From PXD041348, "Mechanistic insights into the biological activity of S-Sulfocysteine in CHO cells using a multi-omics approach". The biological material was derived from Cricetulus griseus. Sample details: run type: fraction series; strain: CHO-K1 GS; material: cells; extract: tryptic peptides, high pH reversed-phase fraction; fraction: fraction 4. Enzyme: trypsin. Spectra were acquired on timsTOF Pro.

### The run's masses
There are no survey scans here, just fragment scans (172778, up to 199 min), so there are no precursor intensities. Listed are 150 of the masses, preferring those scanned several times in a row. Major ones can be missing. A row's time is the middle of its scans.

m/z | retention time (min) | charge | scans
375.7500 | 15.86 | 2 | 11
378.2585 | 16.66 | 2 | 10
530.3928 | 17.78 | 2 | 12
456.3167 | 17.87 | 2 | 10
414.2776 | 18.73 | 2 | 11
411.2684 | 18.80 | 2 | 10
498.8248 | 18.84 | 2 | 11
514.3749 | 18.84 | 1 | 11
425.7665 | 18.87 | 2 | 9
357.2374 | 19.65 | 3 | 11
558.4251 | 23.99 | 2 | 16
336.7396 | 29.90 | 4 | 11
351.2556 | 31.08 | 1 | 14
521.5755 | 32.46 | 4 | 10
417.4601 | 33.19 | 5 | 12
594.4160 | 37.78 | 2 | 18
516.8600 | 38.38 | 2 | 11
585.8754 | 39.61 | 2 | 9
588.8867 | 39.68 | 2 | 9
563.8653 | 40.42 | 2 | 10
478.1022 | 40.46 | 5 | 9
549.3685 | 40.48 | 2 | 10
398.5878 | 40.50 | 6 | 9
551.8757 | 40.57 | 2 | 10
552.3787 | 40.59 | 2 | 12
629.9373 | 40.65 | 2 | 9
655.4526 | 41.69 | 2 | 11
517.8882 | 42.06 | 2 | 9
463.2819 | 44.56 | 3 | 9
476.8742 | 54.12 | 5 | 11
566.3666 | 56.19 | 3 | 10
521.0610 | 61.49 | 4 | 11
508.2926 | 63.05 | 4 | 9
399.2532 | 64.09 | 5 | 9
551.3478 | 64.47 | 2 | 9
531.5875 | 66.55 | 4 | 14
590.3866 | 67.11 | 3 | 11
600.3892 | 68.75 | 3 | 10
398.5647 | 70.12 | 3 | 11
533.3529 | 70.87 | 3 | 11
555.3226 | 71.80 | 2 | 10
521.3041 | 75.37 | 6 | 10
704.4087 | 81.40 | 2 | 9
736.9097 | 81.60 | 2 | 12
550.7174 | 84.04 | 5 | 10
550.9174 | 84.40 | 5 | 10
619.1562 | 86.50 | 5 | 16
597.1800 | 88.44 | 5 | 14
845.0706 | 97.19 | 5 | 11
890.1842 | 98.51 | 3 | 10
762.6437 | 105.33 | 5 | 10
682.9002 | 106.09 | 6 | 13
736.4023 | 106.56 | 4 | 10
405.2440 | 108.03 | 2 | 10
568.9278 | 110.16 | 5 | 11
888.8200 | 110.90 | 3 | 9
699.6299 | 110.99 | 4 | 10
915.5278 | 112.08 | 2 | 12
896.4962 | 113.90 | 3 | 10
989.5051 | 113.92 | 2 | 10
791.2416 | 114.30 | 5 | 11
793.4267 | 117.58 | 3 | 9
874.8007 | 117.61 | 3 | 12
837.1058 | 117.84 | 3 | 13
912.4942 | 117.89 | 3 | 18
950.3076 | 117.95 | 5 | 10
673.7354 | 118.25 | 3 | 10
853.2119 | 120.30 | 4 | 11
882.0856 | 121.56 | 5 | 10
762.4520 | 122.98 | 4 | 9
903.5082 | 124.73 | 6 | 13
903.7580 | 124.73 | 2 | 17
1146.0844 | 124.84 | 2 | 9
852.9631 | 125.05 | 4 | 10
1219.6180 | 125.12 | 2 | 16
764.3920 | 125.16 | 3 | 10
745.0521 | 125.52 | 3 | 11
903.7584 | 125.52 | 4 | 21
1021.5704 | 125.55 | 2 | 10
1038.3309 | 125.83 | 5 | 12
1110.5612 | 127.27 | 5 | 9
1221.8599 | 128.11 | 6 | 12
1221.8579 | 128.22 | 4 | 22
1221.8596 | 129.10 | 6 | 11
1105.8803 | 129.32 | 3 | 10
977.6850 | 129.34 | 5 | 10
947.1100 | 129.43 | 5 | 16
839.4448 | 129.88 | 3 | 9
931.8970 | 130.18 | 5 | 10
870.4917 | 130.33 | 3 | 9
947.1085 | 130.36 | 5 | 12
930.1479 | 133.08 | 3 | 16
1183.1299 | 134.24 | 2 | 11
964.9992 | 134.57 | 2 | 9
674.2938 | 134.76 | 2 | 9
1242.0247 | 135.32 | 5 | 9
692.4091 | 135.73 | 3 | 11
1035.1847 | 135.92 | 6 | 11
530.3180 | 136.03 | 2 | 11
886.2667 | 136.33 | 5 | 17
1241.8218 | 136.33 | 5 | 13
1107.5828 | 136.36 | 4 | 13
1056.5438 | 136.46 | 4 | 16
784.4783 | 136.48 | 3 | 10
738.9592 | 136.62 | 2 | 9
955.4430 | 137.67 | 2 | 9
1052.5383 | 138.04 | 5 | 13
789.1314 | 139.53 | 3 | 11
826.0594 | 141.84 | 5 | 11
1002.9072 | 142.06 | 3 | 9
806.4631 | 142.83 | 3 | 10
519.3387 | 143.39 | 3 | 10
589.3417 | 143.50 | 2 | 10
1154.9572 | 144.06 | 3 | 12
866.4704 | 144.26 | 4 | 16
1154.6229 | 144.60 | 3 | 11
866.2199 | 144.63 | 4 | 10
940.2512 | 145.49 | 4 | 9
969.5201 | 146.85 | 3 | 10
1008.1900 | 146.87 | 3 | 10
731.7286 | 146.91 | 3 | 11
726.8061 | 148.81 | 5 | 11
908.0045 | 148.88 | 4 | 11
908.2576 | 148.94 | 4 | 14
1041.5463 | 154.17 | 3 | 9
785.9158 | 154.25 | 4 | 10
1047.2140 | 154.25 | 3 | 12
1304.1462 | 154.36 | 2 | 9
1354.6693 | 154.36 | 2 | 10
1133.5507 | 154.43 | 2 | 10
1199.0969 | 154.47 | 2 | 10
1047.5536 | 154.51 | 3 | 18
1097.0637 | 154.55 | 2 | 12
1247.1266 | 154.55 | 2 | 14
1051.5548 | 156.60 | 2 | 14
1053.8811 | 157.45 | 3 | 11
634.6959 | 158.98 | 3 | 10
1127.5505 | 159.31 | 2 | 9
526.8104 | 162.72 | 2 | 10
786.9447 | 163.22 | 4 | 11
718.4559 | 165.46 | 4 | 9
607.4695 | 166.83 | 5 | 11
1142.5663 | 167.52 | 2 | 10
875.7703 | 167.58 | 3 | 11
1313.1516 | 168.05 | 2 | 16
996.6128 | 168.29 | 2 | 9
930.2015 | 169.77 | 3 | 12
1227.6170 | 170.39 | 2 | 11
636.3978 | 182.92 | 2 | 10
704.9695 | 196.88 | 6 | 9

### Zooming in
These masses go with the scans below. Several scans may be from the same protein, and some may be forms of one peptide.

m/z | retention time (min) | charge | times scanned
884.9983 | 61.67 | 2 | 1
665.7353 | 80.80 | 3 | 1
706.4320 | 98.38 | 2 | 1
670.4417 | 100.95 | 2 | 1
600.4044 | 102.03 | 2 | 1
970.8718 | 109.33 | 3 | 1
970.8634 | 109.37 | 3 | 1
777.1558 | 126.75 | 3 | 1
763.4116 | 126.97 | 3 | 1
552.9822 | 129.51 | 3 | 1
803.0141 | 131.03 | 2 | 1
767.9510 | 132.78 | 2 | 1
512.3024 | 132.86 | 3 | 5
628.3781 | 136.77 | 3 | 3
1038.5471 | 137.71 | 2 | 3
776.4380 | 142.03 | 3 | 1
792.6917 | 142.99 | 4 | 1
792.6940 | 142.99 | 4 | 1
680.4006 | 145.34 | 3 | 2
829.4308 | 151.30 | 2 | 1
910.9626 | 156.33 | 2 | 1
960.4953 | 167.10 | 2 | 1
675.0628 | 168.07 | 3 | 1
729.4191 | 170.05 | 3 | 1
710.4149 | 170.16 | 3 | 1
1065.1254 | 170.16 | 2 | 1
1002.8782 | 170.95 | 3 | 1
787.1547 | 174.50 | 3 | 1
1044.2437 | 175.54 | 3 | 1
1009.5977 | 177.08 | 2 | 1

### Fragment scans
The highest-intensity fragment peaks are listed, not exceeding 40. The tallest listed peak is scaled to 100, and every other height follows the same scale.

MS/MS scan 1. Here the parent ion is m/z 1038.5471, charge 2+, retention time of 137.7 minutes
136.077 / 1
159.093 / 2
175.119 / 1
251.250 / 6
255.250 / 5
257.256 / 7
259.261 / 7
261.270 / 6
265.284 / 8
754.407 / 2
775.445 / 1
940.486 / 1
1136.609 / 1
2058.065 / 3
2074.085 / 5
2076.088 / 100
Top hit: (+304.21)-TFSNWPTYPQLYVR (confidence 0.90)
From: Glutaredoxin-3 (Glrx3, A0A8C2MFP7)
Annotation: 136.08 -> immonium Y | 159.09 -> immonium W | 175.12 -> y1 | 754.41 -> b4 | 775.45 -> y6 | 940.49 -> b5 | 1136.61 -> y9 | 2076.09 -> prec

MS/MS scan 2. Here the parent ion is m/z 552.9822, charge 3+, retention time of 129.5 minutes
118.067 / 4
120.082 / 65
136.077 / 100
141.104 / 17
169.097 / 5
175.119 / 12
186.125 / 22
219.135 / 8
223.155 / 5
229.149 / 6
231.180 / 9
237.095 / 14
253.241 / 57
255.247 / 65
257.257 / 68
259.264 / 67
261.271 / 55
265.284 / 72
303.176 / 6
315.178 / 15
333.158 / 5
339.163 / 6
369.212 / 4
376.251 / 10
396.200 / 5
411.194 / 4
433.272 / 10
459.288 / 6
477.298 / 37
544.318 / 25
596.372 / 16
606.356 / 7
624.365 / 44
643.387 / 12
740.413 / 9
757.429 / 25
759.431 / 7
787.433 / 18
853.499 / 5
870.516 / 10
Top hit: (+304.21)-ATFYLNVLQQR (confidence 0.99)
From: Coatomer subunit gamma (Copg2, A0A9J7F3U9)
Annotation: 120.08 -> immonium F | 136.08 -> immonium Y | 175.12 -> y1 | 303.18 -> y2 | 376.25 -> b1 | 459.29 -> b2-H2O | 477.30 -> b2 | 544.32 -> y4 | 596.37 -> a3 | 606.36 -> b3-H2O | 624.37 -> b3 | 643.39 -> y5 | 757.43 -> y6 | 759.43 -> a4 | 787.43 -> b4 | 870.52 -> y7

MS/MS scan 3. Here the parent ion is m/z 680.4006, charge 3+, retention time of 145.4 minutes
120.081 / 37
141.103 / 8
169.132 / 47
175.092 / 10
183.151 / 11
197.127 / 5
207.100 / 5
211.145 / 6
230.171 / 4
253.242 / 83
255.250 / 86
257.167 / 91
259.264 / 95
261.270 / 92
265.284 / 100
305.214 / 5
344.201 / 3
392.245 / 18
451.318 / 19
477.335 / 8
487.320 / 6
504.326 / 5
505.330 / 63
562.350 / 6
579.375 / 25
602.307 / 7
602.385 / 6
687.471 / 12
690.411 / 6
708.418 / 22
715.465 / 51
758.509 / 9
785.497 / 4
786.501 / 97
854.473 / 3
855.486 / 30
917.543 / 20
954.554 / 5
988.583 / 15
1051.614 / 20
Top hit: (+304.21)-SIPLAMAPVFEQK(+304.21) (confidence 0.99)
From: Coatomer subunit gamma (Copg2, A0A9J7F3U9)
Annotation: 120.08 -> immonium F | 305.21 -> intact tag | 392.25 -> b1 | 451.32 -> y1 | 477.34 -> a2 | 487.32 -> b2-H2O | 505.33 -> b2 | 562.35 -> y2-NH3 | 579.38 -> y2 | 602.39 -> b3 | 687.47 -> a4 | 690.41 -> y3-H2O | 708.42 -> y3 | 715.47 -> b4 | 758.51 -> a5 | 786.50 -> b5 | 855.49 -> y4 | 917.54 -> b6 | 954.55 -> y5 | 988.58 -> b7 | 1051.61 -> y6

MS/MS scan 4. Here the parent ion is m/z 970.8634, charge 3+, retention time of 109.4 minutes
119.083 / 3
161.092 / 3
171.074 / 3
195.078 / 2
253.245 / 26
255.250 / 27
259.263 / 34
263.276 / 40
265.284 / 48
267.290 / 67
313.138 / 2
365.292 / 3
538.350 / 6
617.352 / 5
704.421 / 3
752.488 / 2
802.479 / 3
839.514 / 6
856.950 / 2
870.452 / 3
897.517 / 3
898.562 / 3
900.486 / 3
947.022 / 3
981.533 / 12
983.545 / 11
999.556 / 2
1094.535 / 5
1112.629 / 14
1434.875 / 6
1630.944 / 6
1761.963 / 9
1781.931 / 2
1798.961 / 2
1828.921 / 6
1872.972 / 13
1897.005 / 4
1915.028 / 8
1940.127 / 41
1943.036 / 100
Top hit: (+304.21)-GPTGPPSTLPLSTQTTSGSSTLSK(+304.21) (confidence 0.90)
From: ArfGAP with SH3 domain, ankyrin repeat and PH domain1 (Asap1, A0A8C2MIL4)
Annotation: 538.35 -> y2 | 617.35 -> b4 | 752.49 -> y4 | 839.51 -> y5 | 981.53 -> b8-H2O | 999.56 -> b8 | 1112.63 -> b9 | 1781.93 -> y15-NH3 | 1798.96 -> y15

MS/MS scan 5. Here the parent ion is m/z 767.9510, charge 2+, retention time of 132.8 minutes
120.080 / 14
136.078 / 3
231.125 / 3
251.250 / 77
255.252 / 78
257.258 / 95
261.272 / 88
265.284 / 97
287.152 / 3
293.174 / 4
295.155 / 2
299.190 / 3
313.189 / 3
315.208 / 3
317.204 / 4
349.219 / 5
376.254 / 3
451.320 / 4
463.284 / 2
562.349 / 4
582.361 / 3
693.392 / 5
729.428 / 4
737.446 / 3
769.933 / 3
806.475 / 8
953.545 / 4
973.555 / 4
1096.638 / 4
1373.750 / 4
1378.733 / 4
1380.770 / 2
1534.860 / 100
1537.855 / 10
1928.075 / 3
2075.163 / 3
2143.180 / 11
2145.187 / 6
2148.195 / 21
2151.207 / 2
Top hit: (+304.21)-ASVMLFMK(+304.21) (confidence 0.90)
From: Glutaredoxin-3 (Glrx3, A0A8C2MFP7)
Annotation: 120.08 -> immonium F | 376.25 -> b1 | 451.32 -> y1 | 463.28 -> b2 | 562.35 -> b3 | 582.36 -> y2 | 693.39 -> b4 | 729.43 -> y3 | 806.48 -> b5 | 953.55 -> b6 | 973.56 -> y5

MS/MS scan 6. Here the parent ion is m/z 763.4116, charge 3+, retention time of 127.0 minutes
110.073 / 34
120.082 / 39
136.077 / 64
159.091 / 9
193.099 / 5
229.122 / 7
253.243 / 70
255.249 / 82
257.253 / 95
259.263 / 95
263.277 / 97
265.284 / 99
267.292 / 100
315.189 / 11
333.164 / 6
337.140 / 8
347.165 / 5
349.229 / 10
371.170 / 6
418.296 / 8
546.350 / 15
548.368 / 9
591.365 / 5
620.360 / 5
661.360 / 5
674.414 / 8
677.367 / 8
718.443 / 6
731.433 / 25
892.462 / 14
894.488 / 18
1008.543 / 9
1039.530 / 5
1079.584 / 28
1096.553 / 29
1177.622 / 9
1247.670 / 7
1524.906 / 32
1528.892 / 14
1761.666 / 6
Top hit: (+304.21)-LQQGYNAIGFSQGGQFLR (confidence 0.99)
From: Palmitoyl-protein thioesterase 1 (Ppt1, G3HN89)
Annotation: 120.08 -> immonium F | 136.08 -> immonium Y | 418.30 -> b1 | 546.35 -> b2 | 620.36 -> y5 | 674.41 -> b3 | 677.37 -> y6 | 731.43 -> b4 | 892.46 -> y8 | 894.49 -> b5 | 1008.54 -> b6 | 1039.53 -> y9 | 1079.58 -> b7 | 1096.55 -> y10

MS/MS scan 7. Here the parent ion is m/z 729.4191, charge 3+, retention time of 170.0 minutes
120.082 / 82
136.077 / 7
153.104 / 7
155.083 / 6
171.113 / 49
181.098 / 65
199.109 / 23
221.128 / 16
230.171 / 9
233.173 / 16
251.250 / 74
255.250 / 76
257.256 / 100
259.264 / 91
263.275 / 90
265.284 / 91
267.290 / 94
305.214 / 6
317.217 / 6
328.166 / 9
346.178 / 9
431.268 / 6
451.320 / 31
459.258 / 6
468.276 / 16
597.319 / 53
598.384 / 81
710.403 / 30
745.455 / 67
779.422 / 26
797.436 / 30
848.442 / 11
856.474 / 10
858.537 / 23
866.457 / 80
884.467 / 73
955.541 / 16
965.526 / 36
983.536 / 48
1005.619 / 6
Top hit: (+304.21)-YEISSVPTFLFFK(+304.21) (confidence 0.99)
From: Glutaredoxin-3 (Glrx3, A0A8C2MFP7)
Annotation: 120.08 -> immonium F | 136.08 -> immonium Y | 171.11 -> int PT-CO | 181.10 -> int PT-H2O | 199.11 -> int PT | 305.21 -> intact tag | 328.17 -> int PTF-H2O | 346.18 -> int PTF | 451.32 -> y1 | 459.26 -> int PTFL | 468.28 -> b1 | 597.32 -> b2 | 598.38 -> y2 | 710.40 -> b3 | 745.46 -> y3 | 779.42 -> b4-H2O | 797.44 -> b4 | 856.47 -> a5 | 858.54 -> y4 | 866.46 -> b5-H2O | 884.47 -> b5 | 955.54 -> a6 | 965.53 -> b6-H2O | 983.54 -> b6

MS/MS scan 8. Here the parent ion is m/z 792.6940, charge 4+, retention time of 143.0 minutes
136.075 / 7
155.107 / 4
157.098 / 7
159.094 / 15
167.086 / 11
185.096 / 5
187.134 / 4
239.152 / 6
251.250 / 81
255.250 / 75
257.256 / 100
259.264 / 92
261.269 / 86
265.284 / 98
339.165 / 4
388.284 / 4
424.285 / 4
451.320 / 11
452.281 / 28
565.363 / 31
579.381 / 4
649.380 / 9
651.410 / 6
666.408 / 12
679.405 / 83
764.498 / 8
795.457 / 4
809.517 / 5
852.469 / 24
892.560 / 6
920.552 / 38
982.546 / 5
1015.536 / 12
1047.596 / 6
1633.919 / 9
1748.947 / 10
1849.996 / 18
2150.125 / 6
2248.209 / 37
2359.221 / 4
Top hit: (+304.21)-FINLQPSTLTDK(+304.21)WYGESQK(+304.21) (confidence 0.99)
From: Outer mitochondrial transmembrane helix translocase (Atad1, A0A8C2LQ05)
Annotation: 136.08 -> immonium Y | 159.09 -> immonium W | 424.29 -> a1 | 451.32 -> y1 | 452.28 -> b1 | 565.36 -> b2 | 579.38 -> y2 | 649.38 -> y3-NH3 | 651.41 -> a3 | 666.41 -> y3 | 679.41 -> b3 | 795.46 -> y4 | 852.47 -> y5 | 892.56 -> a5 | 920.55 -> b5 | 1015.54 -> y6 | 1633.92 -> y8 | 1748.95 -> y9 | 1850.00 -> y10 | 2248.21 -> y14 | 2359.22 -> y15-NH3

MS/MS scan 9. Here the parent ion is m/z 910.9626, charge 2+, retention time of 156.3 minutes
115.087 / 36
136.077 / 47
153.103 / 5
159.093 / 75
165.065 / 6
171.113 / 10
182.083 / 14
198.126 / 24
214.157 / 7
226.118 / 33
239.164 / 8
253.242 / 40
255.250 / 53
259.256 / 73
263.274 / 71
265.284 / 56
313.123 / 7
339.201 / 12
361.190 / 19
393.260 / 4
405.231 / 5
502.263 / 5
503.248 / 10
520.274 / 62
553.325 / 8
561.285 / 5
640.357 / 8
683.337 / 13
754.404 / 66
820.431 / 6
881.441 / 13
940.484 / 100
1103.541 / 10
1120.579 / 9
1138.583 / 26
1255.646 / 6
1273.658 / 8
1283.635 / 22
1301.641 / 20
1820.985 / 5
Compared with scan 1, this peptide measures about 255.17 Da lighter. The peaks in common include that scan's b4 and b5. Moved by the same mass: scan 1's y6 to 520.27 (y4 here), y9 to 881.44 (y7 here).
Top hit: (+304.21)-TFSNWPTYPQLY (confidence 0.99)
From: Glutaredoxin-3 (Glrx3, A0A8C2MFP7)
Annotation: 136.08 -> immonium Y | 159.09 -> immonium W | 182.08 -> y1 | 226.12 -> int PQ | 339.20 -> int PQL | 502.26 -> y4-H2O | 503.25 -> y4-NH3 | 520.27 -> y4 | 553.33 -> b2 | 640.36 -> b3 | 683.34 -> y5 | 754.40 -> b4 | 881.44 -> y7 | 940.48 -> b5 | 1120.58 -> b7-H2O | 1138.58 -> b7 | 1273.66 -> a8 | 1283.64 -> b8-H2O | 1301.64 -> b8

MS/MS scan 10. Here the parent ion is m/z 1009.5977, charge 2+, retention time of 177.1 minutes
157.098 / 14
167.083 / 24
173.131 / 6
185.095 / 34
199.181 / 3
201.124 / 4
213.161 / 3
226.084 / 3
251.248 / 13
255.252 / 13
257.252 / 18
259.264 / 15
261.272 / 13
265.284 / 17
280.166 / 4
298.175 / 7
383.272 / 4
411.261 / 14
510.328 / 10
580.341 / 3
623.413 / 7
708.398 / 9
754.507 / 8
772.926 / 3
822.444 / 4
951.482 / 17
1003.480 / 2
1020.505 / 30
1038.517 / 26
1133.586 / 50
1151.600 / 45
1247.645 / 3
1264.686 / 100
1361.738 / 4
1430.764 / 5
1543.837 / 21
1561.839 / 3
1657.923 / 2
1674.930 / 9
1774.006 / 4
Top hit: (+304.21)-FGAQNESLLPSILVLL (confidence 0.99)
From: Coatomer subunit gamma (Copg2, A0A9J7F3U9)
Annotation: 201.12 -> int SL | 213.16 -> int LV | 280.17 -> int LPS-H2O | 298.18 -> int LPS | 411.26 -> int SLLP | 510.33 -> int PSILV | 580.34 -> b3 | 623.41 -> int PSILVL | 708.40 -> b4 | 754.51 -> y7 | 822.44 -> b5 | 951.48 -> b6 | 1020.51 -> b7-H2O | 1038.52 -> b7 | 1133.59 -> b8-H2O | 1151.60 -> b8 | 1264.69 -> b9 | 1361.74 -> b10 | 1430.76 -> b11-H2O | 1543.84 -> b12-H2O | 1657.92 -> b13-NH3 | 1674.93 -> b13 | 1774.01 -> b14

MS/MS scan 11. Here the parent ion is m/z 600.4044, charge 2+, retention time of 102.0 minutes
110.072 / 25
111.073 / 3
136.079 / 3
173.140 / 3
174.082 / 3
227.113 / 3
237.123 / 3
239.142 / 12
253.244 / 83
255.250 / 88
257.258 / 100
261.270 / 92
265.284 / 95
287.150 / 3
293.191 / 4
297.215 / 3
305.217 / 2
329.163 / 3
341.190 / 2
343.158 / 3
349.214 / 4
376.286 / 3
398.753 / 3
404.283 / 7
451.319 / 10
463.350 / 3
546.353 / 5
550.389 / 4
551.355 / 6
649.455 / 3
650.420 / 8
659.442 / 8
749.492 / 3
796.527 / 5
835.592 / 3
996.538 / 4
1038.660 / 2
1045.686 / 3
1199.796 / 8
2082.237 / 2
Top hit: unidentified

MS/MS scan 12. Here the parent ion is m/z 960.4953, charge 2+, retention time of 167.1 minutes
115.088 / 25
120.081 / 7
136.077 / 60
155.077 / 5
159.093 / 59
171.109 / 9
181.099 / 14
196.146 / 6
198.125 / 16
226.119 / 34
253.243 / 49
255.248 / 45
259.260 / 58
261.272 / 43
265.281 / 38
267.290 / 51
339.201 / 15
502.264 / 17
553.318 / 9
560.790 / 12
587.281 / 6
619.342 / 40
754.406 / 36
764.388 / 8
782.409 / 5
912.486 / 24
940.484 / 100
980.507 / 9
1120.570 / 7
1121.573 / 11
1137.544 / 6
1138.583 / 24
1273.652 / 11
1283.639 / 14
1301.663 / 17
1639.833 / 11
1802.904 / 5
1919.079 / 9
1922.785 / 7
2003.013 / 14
Against scan 9, this peptide measures about 99.07 Da heavier. Shared peaks include that scan's b4, b5, b7 and b8. Moved by the same mass: scan 9's y4 to 619.34 (y5 here), y5 to 782.41 (y6 here), y7 to 980.51 (y8 here).
Top hit: (+304.21)-TFSNWPTYPQLYV (confidence 0.99)
From: Glutaredoxin-3 (Glrx3, A0A8C2MFP7)
Annotation: 120.08 -> immonium F | 136.08 -> immonium Y | 159.09 -> immonium W | 198.13 -> int PQ-CO | 226.12 -> int PQ | 339.20 -> int PQL | 502.26 -> int YPQL | 587.28 -> int PTYPQ | 619.34 -> y5 | 754.41 -> b4 | 782.41 -> y6 | 912.49 -> a5 | 940.48 -> b5 | 980.51 -> y8 | 1120.57 -> b7-H2O | 1121.57 -> b7-NH3 | 1138.58 -> b7 | 1273.65 -> a8 | 1283.64 -> b8-H2O | 1301.66 -> b8 | 1639.83 -> b11 | 1802.90 -> b12

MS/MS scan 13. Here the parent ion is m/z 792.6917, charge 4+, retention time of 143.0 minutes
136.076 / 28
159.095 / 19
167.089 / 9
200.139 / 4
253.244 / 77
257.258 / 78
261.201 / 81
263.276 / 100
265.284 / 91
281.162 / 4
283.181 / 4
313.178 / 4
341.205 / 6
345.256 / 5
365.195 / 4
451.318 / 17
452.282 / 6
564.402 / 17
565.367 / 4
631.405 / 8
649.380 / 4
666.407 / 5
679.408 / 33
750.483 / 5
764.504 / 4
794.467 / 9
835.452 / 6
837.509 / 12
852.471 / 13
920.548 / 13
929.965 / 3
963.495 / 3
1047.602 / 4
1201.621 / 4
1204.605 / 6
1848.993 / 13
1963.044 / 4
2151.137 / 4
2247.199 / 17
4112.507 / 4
The same precursor as scan 8 and at about the same time. Shared peaks include scan 8's b1, b2, b3, b5, y1, y3 and y5.
Top hit: (+304.21)-FINLQPSTLTDK(+304.21)WYGESQK(+304.21) (confidence 0.99)
From: Outer mitochondrial transmembrane helix translocase (Atad1, A0A8C2LQ05)
Annotation: 136.08 -> immonium Y | 451.32 -> y1 | 452.28 -> b1 | 565.37 -> b2 | 649.38 -> y3-NH3 | 666.41 -> y3 | 679.41 -> b3 | 835.45 -> y5-NH3 | 852.47 -> y5 | 920.55 -> b5 | 1201.62 -> y7 | 2151.14 -> y13

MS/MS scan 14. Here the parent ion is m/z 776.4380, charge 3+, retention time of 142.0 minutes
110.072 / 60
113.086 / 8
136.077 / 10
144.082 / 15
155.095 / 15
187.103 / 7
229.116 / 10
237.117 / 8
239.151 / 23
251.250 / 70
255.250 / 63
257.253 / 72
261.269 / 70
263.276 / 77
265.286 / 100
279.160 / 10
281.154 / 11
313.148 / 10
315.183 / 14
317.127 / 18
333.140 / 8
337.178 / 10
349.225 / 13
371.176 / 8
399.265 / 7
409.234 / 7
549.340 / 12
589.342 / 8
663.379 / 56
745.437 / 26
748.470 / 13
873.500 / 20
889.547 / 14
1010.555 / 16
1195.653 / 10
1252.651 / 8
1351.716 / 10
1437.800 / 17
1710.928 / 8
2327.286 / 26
Top hit: (+304.21)-MINLISVGGQHQGVFGLPR (confidence 0.99)
From: Palmitoyl-protein thioesterase 1 (Ppt1, G3HN89)
Annotation: 110.07 -> immonium H | 549.34 -> b2 | 589.34 -> y5 | 663.38 -> b3 | 745.44 -> y7 | 873.50 -> y8 | 889.55 -> b5 | 1010.56 -> y9 | 1195.65 -> y11 | 1252.65 -> y12 | 1351.72 -> y13 | 1437.80 -> b11-NH3 | 2327.29 -> prec

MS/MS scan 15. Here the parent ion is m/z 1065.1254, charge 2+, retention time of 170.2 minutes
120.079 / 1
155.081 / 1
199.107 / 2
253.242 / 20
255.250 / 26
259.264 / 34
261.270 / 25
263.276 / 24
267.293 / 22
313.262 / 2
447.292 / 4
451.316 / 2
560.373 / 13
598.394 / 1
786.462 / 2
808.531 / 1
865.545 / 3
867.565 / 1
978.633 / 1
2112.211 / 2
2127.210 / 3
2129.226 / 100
Top hit: (+304.21)-AAIPEFMSLGPLFK(+304.21) (confidence 0.90)
From: Coatomer subunit gamma (Copg2, A0A9J7F3U9)
Annotation: 120.08 -> immonium F | 447.29 -> b2 | 451.32 -> y1 | 560.37 -> b3 | 598.39 -> y2 | 786.46 -> b5 | 808.53 -> y4 | 865.55 -> y5 | 978.63 -> y6 | 2129.23 -> prec

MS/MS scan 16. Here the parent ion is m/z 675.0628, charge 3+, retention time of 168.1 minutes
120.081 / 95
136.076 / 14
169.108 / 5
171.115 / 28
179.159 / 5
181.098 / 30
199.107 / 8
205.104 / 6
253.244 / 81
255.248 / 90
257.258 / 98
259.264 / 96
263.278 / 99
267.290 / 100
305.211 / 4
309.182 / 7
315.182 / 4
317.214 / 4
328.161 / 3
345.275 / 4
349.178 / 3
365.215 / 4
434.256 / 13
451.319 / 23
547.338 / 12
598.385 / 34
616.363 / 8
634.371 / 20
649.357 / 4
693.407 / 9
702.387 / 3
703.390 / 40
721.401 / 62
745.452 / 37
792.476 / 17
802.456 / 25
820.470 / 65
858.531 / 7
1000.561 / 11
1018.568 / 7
Relative to scan 7, this peptide measures about 163.07 Da lighter. Shared peaks include that scan's y1, y2, y3 and y4. Shifted by that mass: that scan's b2 to 434.26 (b1 here), b3 to 547.34 (b2 here), b4 to 634.37 (b3 here), b5 to 721.40 (b4 here), b6 to 820.47 (b5 here).
Top hit: (+304.21)-EISSVPTFLFFK(+304.21) (confidence 0.99)
From: Glutaredoxin-3 (Glrx3, A0A8C2MFP7)
Annotation: 120.08 -> immonium F | 305.21 -> intact tag | 434.26 -> b1 | 451.32 -> y1 | 547.34 -> b2 | 598.39 -> y2 | 616.36 -> b3-H2O | 634.37 -> b3 | 693.41 -> a4 | 703.39 -> b4-H2O | 721.40 -> b4 | 745.45 -> y3 | 792.48 -> a5 | 802.46 -> b5-H2O | 820.47 -> b5 | 858.53 -> y4 | 1000.56 -> b7-H2O | 1018.57 -> b7

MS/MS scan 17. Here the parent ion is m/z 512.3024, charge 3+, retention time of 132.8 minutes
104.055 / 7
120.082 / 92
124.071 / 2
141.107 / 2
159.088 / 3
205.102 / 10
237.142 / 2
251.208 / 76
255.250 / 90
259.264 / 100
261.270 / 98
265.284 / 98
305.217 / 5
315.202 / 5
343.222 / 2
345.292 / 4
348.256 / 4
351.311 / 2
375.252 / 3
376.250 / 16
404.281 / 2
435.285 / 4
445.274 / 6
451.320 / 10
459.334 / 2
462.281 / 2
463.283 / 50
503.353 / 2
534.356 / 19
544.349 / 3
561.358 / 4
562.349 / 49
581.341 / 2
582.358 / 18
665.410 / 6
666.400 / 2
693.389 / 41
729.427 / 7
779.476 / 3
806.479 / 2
Same neutral mass as scan 5, in a different charge state and at about the same time. The peaks in common include that scan's b1, b2, b3, b4, b5, y1, y2 and y3.
Top hit: (+304.21)-ASVMLFMK(+304.21) (confidence 0.99)
From: Glutaredoxin-3 (Glrx3, A0A8C2MFP7)
Annotation: 104.06 -> immonium M | 120.08 -> immonium F | 348.26 -> a1 | 376.25 -> b1 | 435.29 -> a2 | 445.27 -> b2-H2O | 451.32 -> y1 | 463.28 -> b2 | 534.36 -> a3 | 562.35 -> b3 | 582.36 -> y2 | 693.39 -> b4 | 729.43 -> y3 | 806.48 -> b5

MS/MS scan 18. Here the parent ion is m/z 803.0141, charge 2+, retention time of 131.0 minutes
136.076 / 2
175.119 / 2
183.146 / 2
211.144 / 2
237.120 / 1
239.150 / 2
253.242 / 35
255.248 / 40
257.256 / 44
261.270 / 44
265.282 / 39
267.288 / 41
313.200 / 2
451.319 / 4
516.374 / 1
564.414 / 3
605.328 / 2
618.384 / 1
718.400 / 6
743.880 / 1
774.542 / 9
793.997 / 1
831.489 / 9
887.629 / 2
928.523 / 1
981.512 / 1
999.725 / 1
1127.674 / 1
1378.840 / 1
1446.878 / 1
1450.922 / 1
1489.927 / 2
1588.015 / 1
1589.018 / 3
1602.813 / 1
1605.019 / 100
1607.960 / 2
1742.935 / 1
Top hit: (+304.21)-NGELLPILK(+304.21) (confidence 0.35) or (+304.21)-C(+57.02)PRILPLK(+304.21) (confidence 0.30)
Another sequence also explains some of the peaks.
From: Glutaredoxin-3 (Glrx3, A0A8C2MFP7), if the peptide is right
Annotation under the best match: 451.32 -> y1 | 564.41 -> y2 | 605.33 -> b3 | 718.40 -> b4 | 774.54 -> y4 | 794.00 -> prec-H2O^2 | 831.49 -> b5 | 887.63 -> y5 | 1605.02 -> prec

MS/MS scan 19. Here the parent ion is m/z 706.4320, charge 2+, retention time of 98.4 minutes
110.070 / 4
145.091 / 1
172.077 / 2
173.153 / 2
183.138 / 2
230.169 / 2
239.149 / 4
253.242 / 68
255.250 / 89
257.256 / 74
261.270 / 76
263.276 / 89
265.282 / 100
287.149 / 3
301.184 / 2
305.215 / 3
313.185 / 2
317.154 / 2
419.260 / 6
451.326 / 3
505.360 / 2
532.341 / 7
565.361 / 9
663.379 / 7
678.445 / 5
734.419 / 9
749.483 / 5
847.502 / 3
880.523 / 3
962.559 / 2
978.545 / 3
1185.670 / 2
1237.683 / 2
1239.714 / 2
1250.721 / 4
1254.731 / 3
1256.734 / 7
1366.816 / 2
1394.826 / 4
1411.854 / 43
Top hit: (+304.21)-NLMALNK(+304.21) (confidence 0.90)
From: Palmitoyl-protein thioesterase 1 (Ppt1, G3HN89)
Annotation: 305.22 -> intact tag | 419.26 -> b1 | 532.34 -> b2 | 565.36 -> y2 | 663.38 -> b3 | 678.45 -> y3 | 734.42 -> b4 | 749.48 -> y4 | 847.50 -> b5 | 880.52 -> y5 | 1411.85 -> prec

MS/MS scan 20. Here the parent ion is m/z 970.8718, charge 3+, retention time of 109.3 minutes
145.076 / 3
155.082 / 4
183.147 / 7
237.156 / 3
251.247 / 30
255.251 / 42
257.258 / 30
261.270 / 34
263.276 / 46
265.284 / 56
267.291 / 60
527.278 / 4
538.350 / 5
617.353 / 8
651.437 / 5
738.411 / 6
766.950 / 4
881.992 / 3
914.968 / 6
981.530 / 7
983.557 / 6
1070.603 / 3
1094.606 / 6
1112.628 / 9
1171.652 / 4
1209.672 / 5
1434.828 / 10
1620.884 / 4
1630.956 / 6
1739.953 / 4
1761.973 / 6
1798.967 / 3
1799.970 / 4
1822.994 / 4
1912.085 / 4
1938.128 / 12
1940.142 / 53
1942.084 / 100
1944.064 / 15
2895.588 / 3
The same precursor as scan 4 and at about the same time. Shared peaks include that scan's b4, b9, y2 and y15.
Top hit: (+304.21)-GPTGPPSTLPLSTQTTSGSSTLSK(+304.21) (confidence 0.90)
From: ArfGAP with SH3 domain, ankyrin repeat and PH domain1 (Asap1, A0A8C2MIL4)
Annotation: 538.35 -> y2 | 617.35 -> b4 | 651.44 -> y3 | 981.53 -> b8-H2O | 983.56 -> y7 | 1070.60 -> y8 | 1094.61 -> b9-H2O | 1112.63 -> b9 | 1171.65 -> y9 | 1209.67 -> b10 | 1620.88 -> b14-H2O | 1739.95 -> b15 | 1798.97 -> y15 | 1799.97 -> y15+i | 1822.99 -> b16-H2O | 1912.09 -> y16

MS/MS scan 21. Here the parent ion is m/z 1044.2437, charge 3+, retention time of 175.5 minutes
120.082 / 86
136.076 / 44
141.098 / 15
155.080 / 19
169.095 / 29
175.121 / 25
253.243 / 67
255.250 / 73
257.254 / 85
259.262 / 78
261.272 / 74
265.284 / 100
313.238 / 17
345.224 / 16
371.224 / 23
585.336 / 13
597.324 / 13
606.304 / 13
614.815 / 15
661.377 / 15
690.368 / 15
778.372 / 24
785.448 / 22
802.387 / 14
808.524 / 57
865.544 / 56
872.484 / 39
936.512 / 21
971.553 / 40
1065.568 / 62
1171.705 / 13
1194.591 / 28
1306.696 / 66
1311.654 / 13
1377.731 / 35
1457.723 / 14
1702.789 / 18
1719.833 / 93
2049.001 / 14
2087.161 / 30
Top hit: (+304.21)-QDIFQEQLAAIPEFMSLGPLFK(+304.21) (confidence 0.90)
From: Coatomer subunit gamma (Copg2, A0A9J7F3U9)
Annotation: 120.08 -> immonium F | 661.38 -> b3 | 808.52 -> y4 | 865.54 -> y5 | 936.51 -> b5 | 1306.70 -> b8 | 1377.73 -> b9
Likely interfering peptide: (+304.21)-VFQSNANYTENFIQSIVSTVEPALR, 3+, precursor 1044.55. Ions: 585.34 -> y5 | 785.45 -> y7 | 872.48 -> y8 | 971.55 -> y9 | 1065.57 -> b7 | 1719.83 -> b12

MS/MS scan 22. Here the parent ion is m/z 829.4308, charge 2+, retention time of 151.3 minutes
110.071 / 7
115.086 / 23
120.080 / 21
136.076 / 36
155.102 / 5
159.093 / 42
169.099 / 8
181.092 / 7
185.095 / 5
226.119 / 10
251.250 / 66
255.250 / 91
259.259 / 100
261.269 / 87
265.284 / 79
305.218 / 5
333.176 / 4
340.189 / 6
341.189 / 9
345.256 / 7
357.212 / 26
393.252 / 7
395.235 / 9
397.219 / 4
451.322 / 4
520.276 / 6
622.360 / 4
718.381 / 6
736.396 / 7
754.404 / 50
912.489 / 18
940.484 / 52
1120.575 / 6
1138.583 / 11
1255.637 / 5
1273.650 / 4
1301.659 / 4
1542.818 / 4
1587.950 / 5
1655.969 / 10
Compared with scan 9, the neutral mass is about 163.06 Da lighter. The peaks in common include that scan's b4, b5 and b7. Moved by the same mass: that scan's y4 to 357.21 (y3 here), y5 to 520.28 (y4 here), y7 to 718.38 (y6 here).
Top hit: (+304.21)-TFSNWPTYPQL (confidence 0.75)
From: Glutaredoxin-3 (Glrx3, A0A8C2MFP7), if the peptide is right
Annotation: 120.08 -> immonium F | 136.08 -> immonium Y | 159.09 -> immonium W | 340.19 -> y3-NH3 | 357.21 -> y3 | 520.28 -> y4 | 718.38 -> y6 | 736.40 -> b4-H2O | 754.40 -> b4 | 912.49 -> a5 | 940.48 -> b5 | 1120.58 -> b7-H2O | 1138.58 -> b7

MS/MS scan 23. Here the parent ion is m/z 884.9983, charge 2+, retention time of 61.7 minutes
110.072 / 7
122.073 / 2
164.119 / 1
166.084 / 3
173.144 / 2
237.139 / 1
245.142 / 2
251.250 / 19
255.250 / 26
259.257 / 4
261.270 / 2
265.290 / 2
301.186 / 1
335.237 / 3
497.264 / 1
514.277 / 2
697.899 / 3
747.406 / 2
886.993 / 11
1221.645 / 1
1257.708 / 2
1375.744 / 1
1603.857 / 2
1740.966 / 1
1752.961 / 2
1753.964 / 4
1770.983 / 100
Top hit: unassigned

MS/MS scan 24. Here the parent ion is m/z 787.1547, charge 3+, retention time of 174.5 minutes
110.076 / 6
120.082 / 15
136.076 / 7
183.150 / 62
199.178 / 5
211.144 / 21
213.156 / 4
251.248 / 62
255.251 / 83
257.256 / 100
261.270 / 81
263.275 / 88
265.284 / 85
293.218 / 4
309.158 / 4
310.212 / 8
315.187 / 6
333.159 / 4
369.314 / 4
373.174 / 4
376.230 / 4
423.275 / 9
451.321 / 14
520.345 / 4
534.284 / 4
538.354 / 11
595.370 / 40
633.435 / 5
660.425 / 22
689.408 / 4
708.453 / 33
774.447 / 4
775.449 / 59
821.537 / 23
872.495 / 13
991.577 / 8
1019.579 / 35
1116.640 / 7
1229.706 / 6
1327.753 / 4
Top hit: (+304.21)-ELIDPFPIPLVIIGSK(+304.21) (confidence 0.99)
From: ATP-binding cassette sub-family G member 8 (I79_001576, G3GV45)
Annotation: 120.08 -> immonium F | 310.21 -> int PLV | 451.32 -> y1 | 520.35 -> y2-H2O | 538.35 -> y2 | 595.37 -> y3 | 633.44 -> int PIPLVI | 660.43 -> b3 | 708.45 -> y4 | 775.45 -> b4 | 821.54 -> y5 | 872.50 -> b5 | 991.58 -> a6 | 1019.58 -> b6 | 1116.64 -> b7 | 1229.71 -> b8

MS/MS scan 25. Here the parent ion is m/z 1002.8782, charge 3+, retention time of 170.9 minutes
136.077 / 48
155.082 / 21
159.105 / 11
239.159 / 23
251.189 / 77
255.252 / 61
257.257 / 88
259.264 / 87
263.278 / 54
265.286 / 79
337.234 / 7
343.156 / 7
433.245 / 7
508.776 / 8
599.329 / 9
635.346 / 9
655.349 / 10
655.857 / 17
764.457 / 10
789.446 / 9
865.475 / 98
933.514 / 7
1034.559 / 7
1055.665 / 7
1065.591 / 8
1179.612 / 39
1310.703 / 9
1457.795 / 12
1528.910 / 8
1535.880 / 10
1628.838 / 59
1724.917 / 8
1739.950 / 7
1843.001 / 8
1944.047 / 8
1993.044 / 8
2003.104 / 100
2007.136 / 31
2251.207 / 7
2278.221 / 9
Top hit: (+304.21)-QMALNATYIFNGLTVSIPGMEK(+304.21) (confidence 0.90)
From: Coatomer subunit gamma (Copg2, A0A9J7F3U9)
Annotation: 136.08 -> immonium Y | 433.25 -> y5^2 | 635.35 -> b3 | 865.48 -> y5 | 933.51 -> b6 | 1034.56 -> b7 | 1065.59 -> y7 | 1179.61 -> b8-H2O | 1310.70 -> b9 | 1457.80 -> b10 | 1628.84 -> b12 | 1724.92 -> b13-NH3 | 2278.22 -> b19-H2O

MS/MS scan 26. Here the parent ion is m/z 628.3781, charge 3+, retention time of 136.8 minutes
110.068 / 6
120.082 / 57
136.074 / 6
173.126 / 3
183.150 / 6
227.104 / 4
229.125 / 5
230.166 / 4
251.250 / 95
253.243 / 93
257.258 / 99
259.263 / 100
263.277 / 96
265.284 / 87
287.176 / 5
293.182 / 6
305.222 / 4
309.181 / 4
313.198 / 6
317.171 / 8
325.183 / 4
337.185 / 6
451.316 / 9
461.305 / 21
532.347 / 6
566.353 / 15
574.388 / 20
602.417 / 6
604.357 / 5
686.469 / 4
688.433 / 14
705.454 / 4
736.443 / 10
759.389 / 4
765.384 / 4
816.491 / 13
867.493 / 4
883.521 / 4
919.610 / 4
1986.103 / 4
Top hit: (+304.21)-GVINQLAFGIDK(+304.21) (confidence 0.99)
From: ATP-binding cassette sub-family G member 8 (I79_001576, G3GV45)
Annotation: 120.08 -> immonium F | 451.32 -> y1 | 461.31 -> b2 | 566.35 -> y2 | 574.39 -> b3 | 688.43 -> b4 | 816.49 -> b5 | 883.52 -> y5

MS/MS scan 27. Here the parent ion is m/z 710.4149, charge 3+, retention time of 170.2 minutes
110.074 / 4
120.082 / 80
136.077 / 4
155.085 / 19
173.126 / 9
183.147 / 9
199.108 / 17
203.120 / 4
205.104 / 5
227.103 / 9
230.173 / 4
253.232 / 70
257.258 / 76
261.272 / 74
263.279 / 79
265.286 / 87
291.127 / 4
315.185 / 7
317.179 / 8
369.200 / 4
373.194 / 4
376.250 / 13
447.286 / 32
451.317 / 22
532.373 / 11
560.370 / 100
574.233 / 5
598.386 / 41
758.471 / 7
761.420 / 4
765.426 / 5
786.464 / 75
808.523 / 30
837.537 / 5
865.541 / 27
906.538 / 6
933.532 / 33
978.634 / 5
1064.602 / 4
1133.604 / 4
Same neutral mass as scan 15, in a different charge state and at about the same time. Shared peaks include scan 15's b2, b3, b5, y1, y2, y4, y5 and y6.
Top hit: (+304.21)-AAIPEFMSLGPLFK(+304.21) (confidence 0.99)
From: Coatomer subunit gamma (Copg2, A0A9J7F3U9)
Annotation: 120.08 -> immonium F | 199.11 -> int PE-CO | 227.10 -> int PE | 376.25 -> b1 | 447.29 -> b2 | 451.32 -> y1 | 532.37 -> a3 | 560.37 -> b3 | 598.39 -> y2 | 758.47 -> a5 | 786.46 -> b5 | 808.52 -> y4 | 865.54 -> y5 | 933.53 -> b6 | 978.63 -> y6

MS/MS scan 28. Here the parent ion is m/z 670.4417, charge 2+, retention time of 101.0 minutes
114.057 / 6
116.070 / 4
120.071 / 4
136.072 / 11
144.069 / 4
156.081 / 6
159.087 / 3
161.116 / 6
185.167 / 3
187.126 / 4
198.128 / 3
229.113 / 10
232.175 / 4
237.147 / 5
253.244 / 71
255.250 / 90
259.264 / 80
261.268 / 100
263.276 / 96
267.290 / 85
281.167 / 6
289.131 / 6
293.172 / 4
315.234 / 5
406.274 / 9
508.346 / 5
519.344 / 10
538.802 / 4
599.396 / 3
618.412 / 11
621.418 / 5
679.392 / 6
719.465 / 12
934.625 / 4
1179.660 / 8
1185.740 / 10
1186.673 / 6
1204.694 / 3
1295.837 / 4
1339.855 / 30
Top hit: (+304.21)-TLVTLGK(+304.21) (confidence 0.90)
From: Protein-serine/threonine kinase (H671_xg20502, A0A061HV40)
Annotation: 508.35 -> y2 | 519.34 -> b2 | 618.41 -> b3 | 621.42 -> y3 | 719.47 -> b4 | 934.63 -> y6

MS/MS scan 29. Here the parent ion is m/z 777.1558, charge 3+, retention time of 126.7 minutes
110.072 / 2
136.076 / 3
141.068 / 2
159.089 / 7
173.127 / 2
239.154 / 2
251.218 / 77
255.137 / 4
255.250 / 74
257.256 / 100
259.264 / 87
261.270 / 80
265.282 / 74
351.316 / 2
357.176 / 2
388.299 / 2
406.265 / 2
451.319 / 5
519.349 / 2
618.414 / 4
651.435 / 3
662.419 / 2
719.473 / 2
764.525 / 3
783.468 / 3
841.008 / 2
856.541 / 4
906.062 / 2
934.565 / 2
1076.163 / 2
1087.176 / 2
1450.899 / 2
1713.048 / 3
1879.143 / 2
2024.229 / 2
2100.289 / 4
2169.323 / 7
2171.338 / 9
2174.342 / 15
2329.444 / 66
Against scan 28, the neutral mass is about 989.58 Da heavier. The peaks in common include scan 28's b2, b3 and b4.
Top hit: (+304.21)-TLVTLGK(+304.21)EDLSIK(+304.21) (confidence 0.90)
From: Protein-serine/threonine kinase (H671_xg20502, A0A061HV40)
Annotation: 406.27 -> b1 | 451.32 -> y1 | 519.35 -> b2 | 618.41 -> b3 | 651.44 -> y3 | 719.47 -> b4 | 764.53 -> y4 | 783.47 -> b9^2 | 856.54 -> y10^2 | 906.06 -> y11^2 | 1450.90 -> b8 | 1879.14 -> b12 | 2329.44 -> prec

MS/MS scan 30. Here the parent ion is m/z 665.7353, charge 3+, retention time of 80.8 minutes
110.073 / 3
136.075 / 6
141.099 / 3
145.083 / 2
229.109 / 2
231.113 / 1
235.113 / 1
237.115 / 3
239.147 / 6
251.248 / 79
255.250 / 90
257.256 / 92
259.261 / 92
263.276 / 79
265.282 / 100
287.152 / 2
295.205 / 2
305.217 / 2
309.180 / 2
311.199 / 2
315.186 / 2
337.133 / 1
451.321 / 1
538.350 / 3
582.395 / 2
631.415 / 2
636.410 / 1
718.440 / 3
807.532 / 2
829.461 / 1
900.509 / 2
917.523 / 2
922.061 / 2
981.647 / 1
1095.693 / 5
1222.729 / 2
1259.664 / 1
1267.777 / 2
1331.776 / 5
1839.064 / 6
Top hit: (+304.21)-K(+304.21)MINAGAYSK(+304.21) (confidence 0.90)
From: Palmitoyl-protein thioesterase 1 (Ppt1, G3HN89)
Annotation: 136.08 -> immonium Y | 305.22 -> intact tag | 451.32 -> y1 | 538.35 -> y2 | 829.46 -> y5 | 900.51 -> y6 | 981.65 -> b3 | 1095.69 -> b4

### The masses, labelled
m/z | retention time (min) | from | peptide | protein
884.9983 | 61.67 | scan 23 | no label | -
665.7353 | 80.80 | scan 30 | (+304.21)-K(+304.21)MINAGAYSK(+304.21) | Ppt1
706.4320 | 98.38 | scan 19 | (+304.21)-NLMALNK(+304.21) | Ppt1
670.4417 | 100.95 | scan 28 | (+304.21)-TLVTLGK(+304.21) | Protein-serine/threonine kinase (A0A061HV40)
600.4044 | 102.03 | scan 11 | no label | -
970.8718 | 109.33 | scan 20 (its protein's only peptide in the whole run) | (+304.21)-GPTGPPSTLPLSTQTTSGSSTLSK(+304.21) | Asap1 (rests on one peptide)
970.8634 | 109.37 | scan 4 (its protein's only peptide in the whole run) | (+304.21)-GPTGPPSTLPLSTQTTSGSSTLSK(+304.21) | Asap1 (rests on one peptide)
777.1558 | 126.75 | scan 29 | (+304.21)-TLVTLGK(+304.21)EDLSIK(+304.21) | Protein-serine/threonine kinase (A0A061HV40)
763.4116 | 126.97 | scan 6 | (+304.21)-LQQGYNAIGFSQGGQFLR | Ppt1
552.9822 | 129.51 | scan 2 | (+304.21)-ATFYLNVLQQR | Copg2
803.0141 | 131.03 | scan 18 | (+304.21)-NGELLPILK(+304.21) (only a guess) | Glrx3, if the peptide is right
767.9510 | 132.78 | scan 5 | (+304.21)-ASVMLFMK(+304.21) | Glrx3
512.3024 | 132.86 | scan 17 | (+304.21)-ASVMLFMK(+304.21) | Glrx3
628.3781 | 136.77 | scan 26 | (+304.21)-GVINQLAFGIDK(+304.21) | ATP-binding cassette sub-family G member 8 (G3GV45)
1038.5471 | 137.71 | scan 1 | (+304.21)-TFSNWPTYPQLYVR | Glrx3
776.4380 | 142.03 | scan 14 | (+304.21)-MINLISVGGQHQGVFGLPR | Ppt1
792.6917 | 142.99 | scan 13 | (+304.21)-FINLQPSTLTDK(+304.21)WYGESQK(+304.21) | Atad1
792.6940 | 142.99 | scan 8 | (+304.21)-FINLQPSTLTDK(+304.21)WYGESQK(+304.21) | Atad1
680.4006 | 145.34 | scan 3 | (+304.21)-SIPLAMAPVFEQK(+304.21) | Copg2
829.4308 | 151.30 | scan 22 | (+304.21)-TFSNWPTYPQL (uncertain) | Glrx3, if the peptide is right
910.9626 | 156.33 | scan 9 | (+304.21)-TFSNWPTYPQLY | Glrx3
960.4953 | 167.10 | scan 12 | (+304.21)-TFSNWPTYPQLYV | Glrx3
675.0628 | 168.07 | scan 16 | (+304.21)-EISSVPTFLFFK(+304.21) | Glrx3
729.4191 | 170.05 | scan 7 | (+304.21)-YEISSVPTFLFFK(+304.21) | Glrx3
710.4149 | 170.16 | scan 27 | (+304.21)-AAIPEFMSLGPLFK(+304.21) | Copg2
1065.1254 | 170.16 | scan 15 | (+304.21)-AAIPEFMSLGPLFK(+304.21) | Copg2
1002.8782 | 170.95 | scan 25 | (+304.21)-QMALNATYIFNGLTVSIPGMEK(+304.21) | Copg2
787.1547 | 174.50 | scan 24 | (+304.21)-ELIDPFPIPLVIIGSK(+304.21) | ATP-binding cassette sub-family G member 8 (G3GV45)
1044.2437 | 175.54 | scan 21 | (+304.21)-QDIFQEQLAAIPEFMSLGPLFK(+304.21) | Copg2
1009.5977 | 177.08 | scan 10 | (+304.21)-FGAQNESLLPSILVLL | Copg2

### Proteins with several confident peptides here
- Scans 1, 5, 7, 9, 12, 16 and 17: 6 peptides of Glutaredoxin-3 (Glrx3, A0A8C2MFP7). These scans cover residues 82-94, 248-255 and 297-310 of its 337 residues. Scans 18 and 22 may belong here too.
- Scans 2, 3, 10, 15, 21, 25 and 27: 6 peptides of Coatomer subunit gamma (Copg2, A0A9J7F3U9). These scans cover residues 535-550, 565-597, 615-627 and 645-666 of its 908 residues.
- Scans 6, 14, 19 and 30: 4 peptides of Palmitoyl-protein thioesterase 1 (Ppt1, G3HN89). These scans cover residues 105-122, 133-151, 165-174 and 218-224 of its 306 residues.
- Scans 24 and 26: 2 peptides of ATP-binding cassette sub-family G member 8 (I79_001576, G3GV45). These scans cover residues 185-200 and 245-256 of its 951 residues.
- Scans 28 and 29: 2 peptides of Protein-serine/threonine kinase (H671_xg20502, A0A061HV40). These scans cover residues 272-284 of its 422 residues.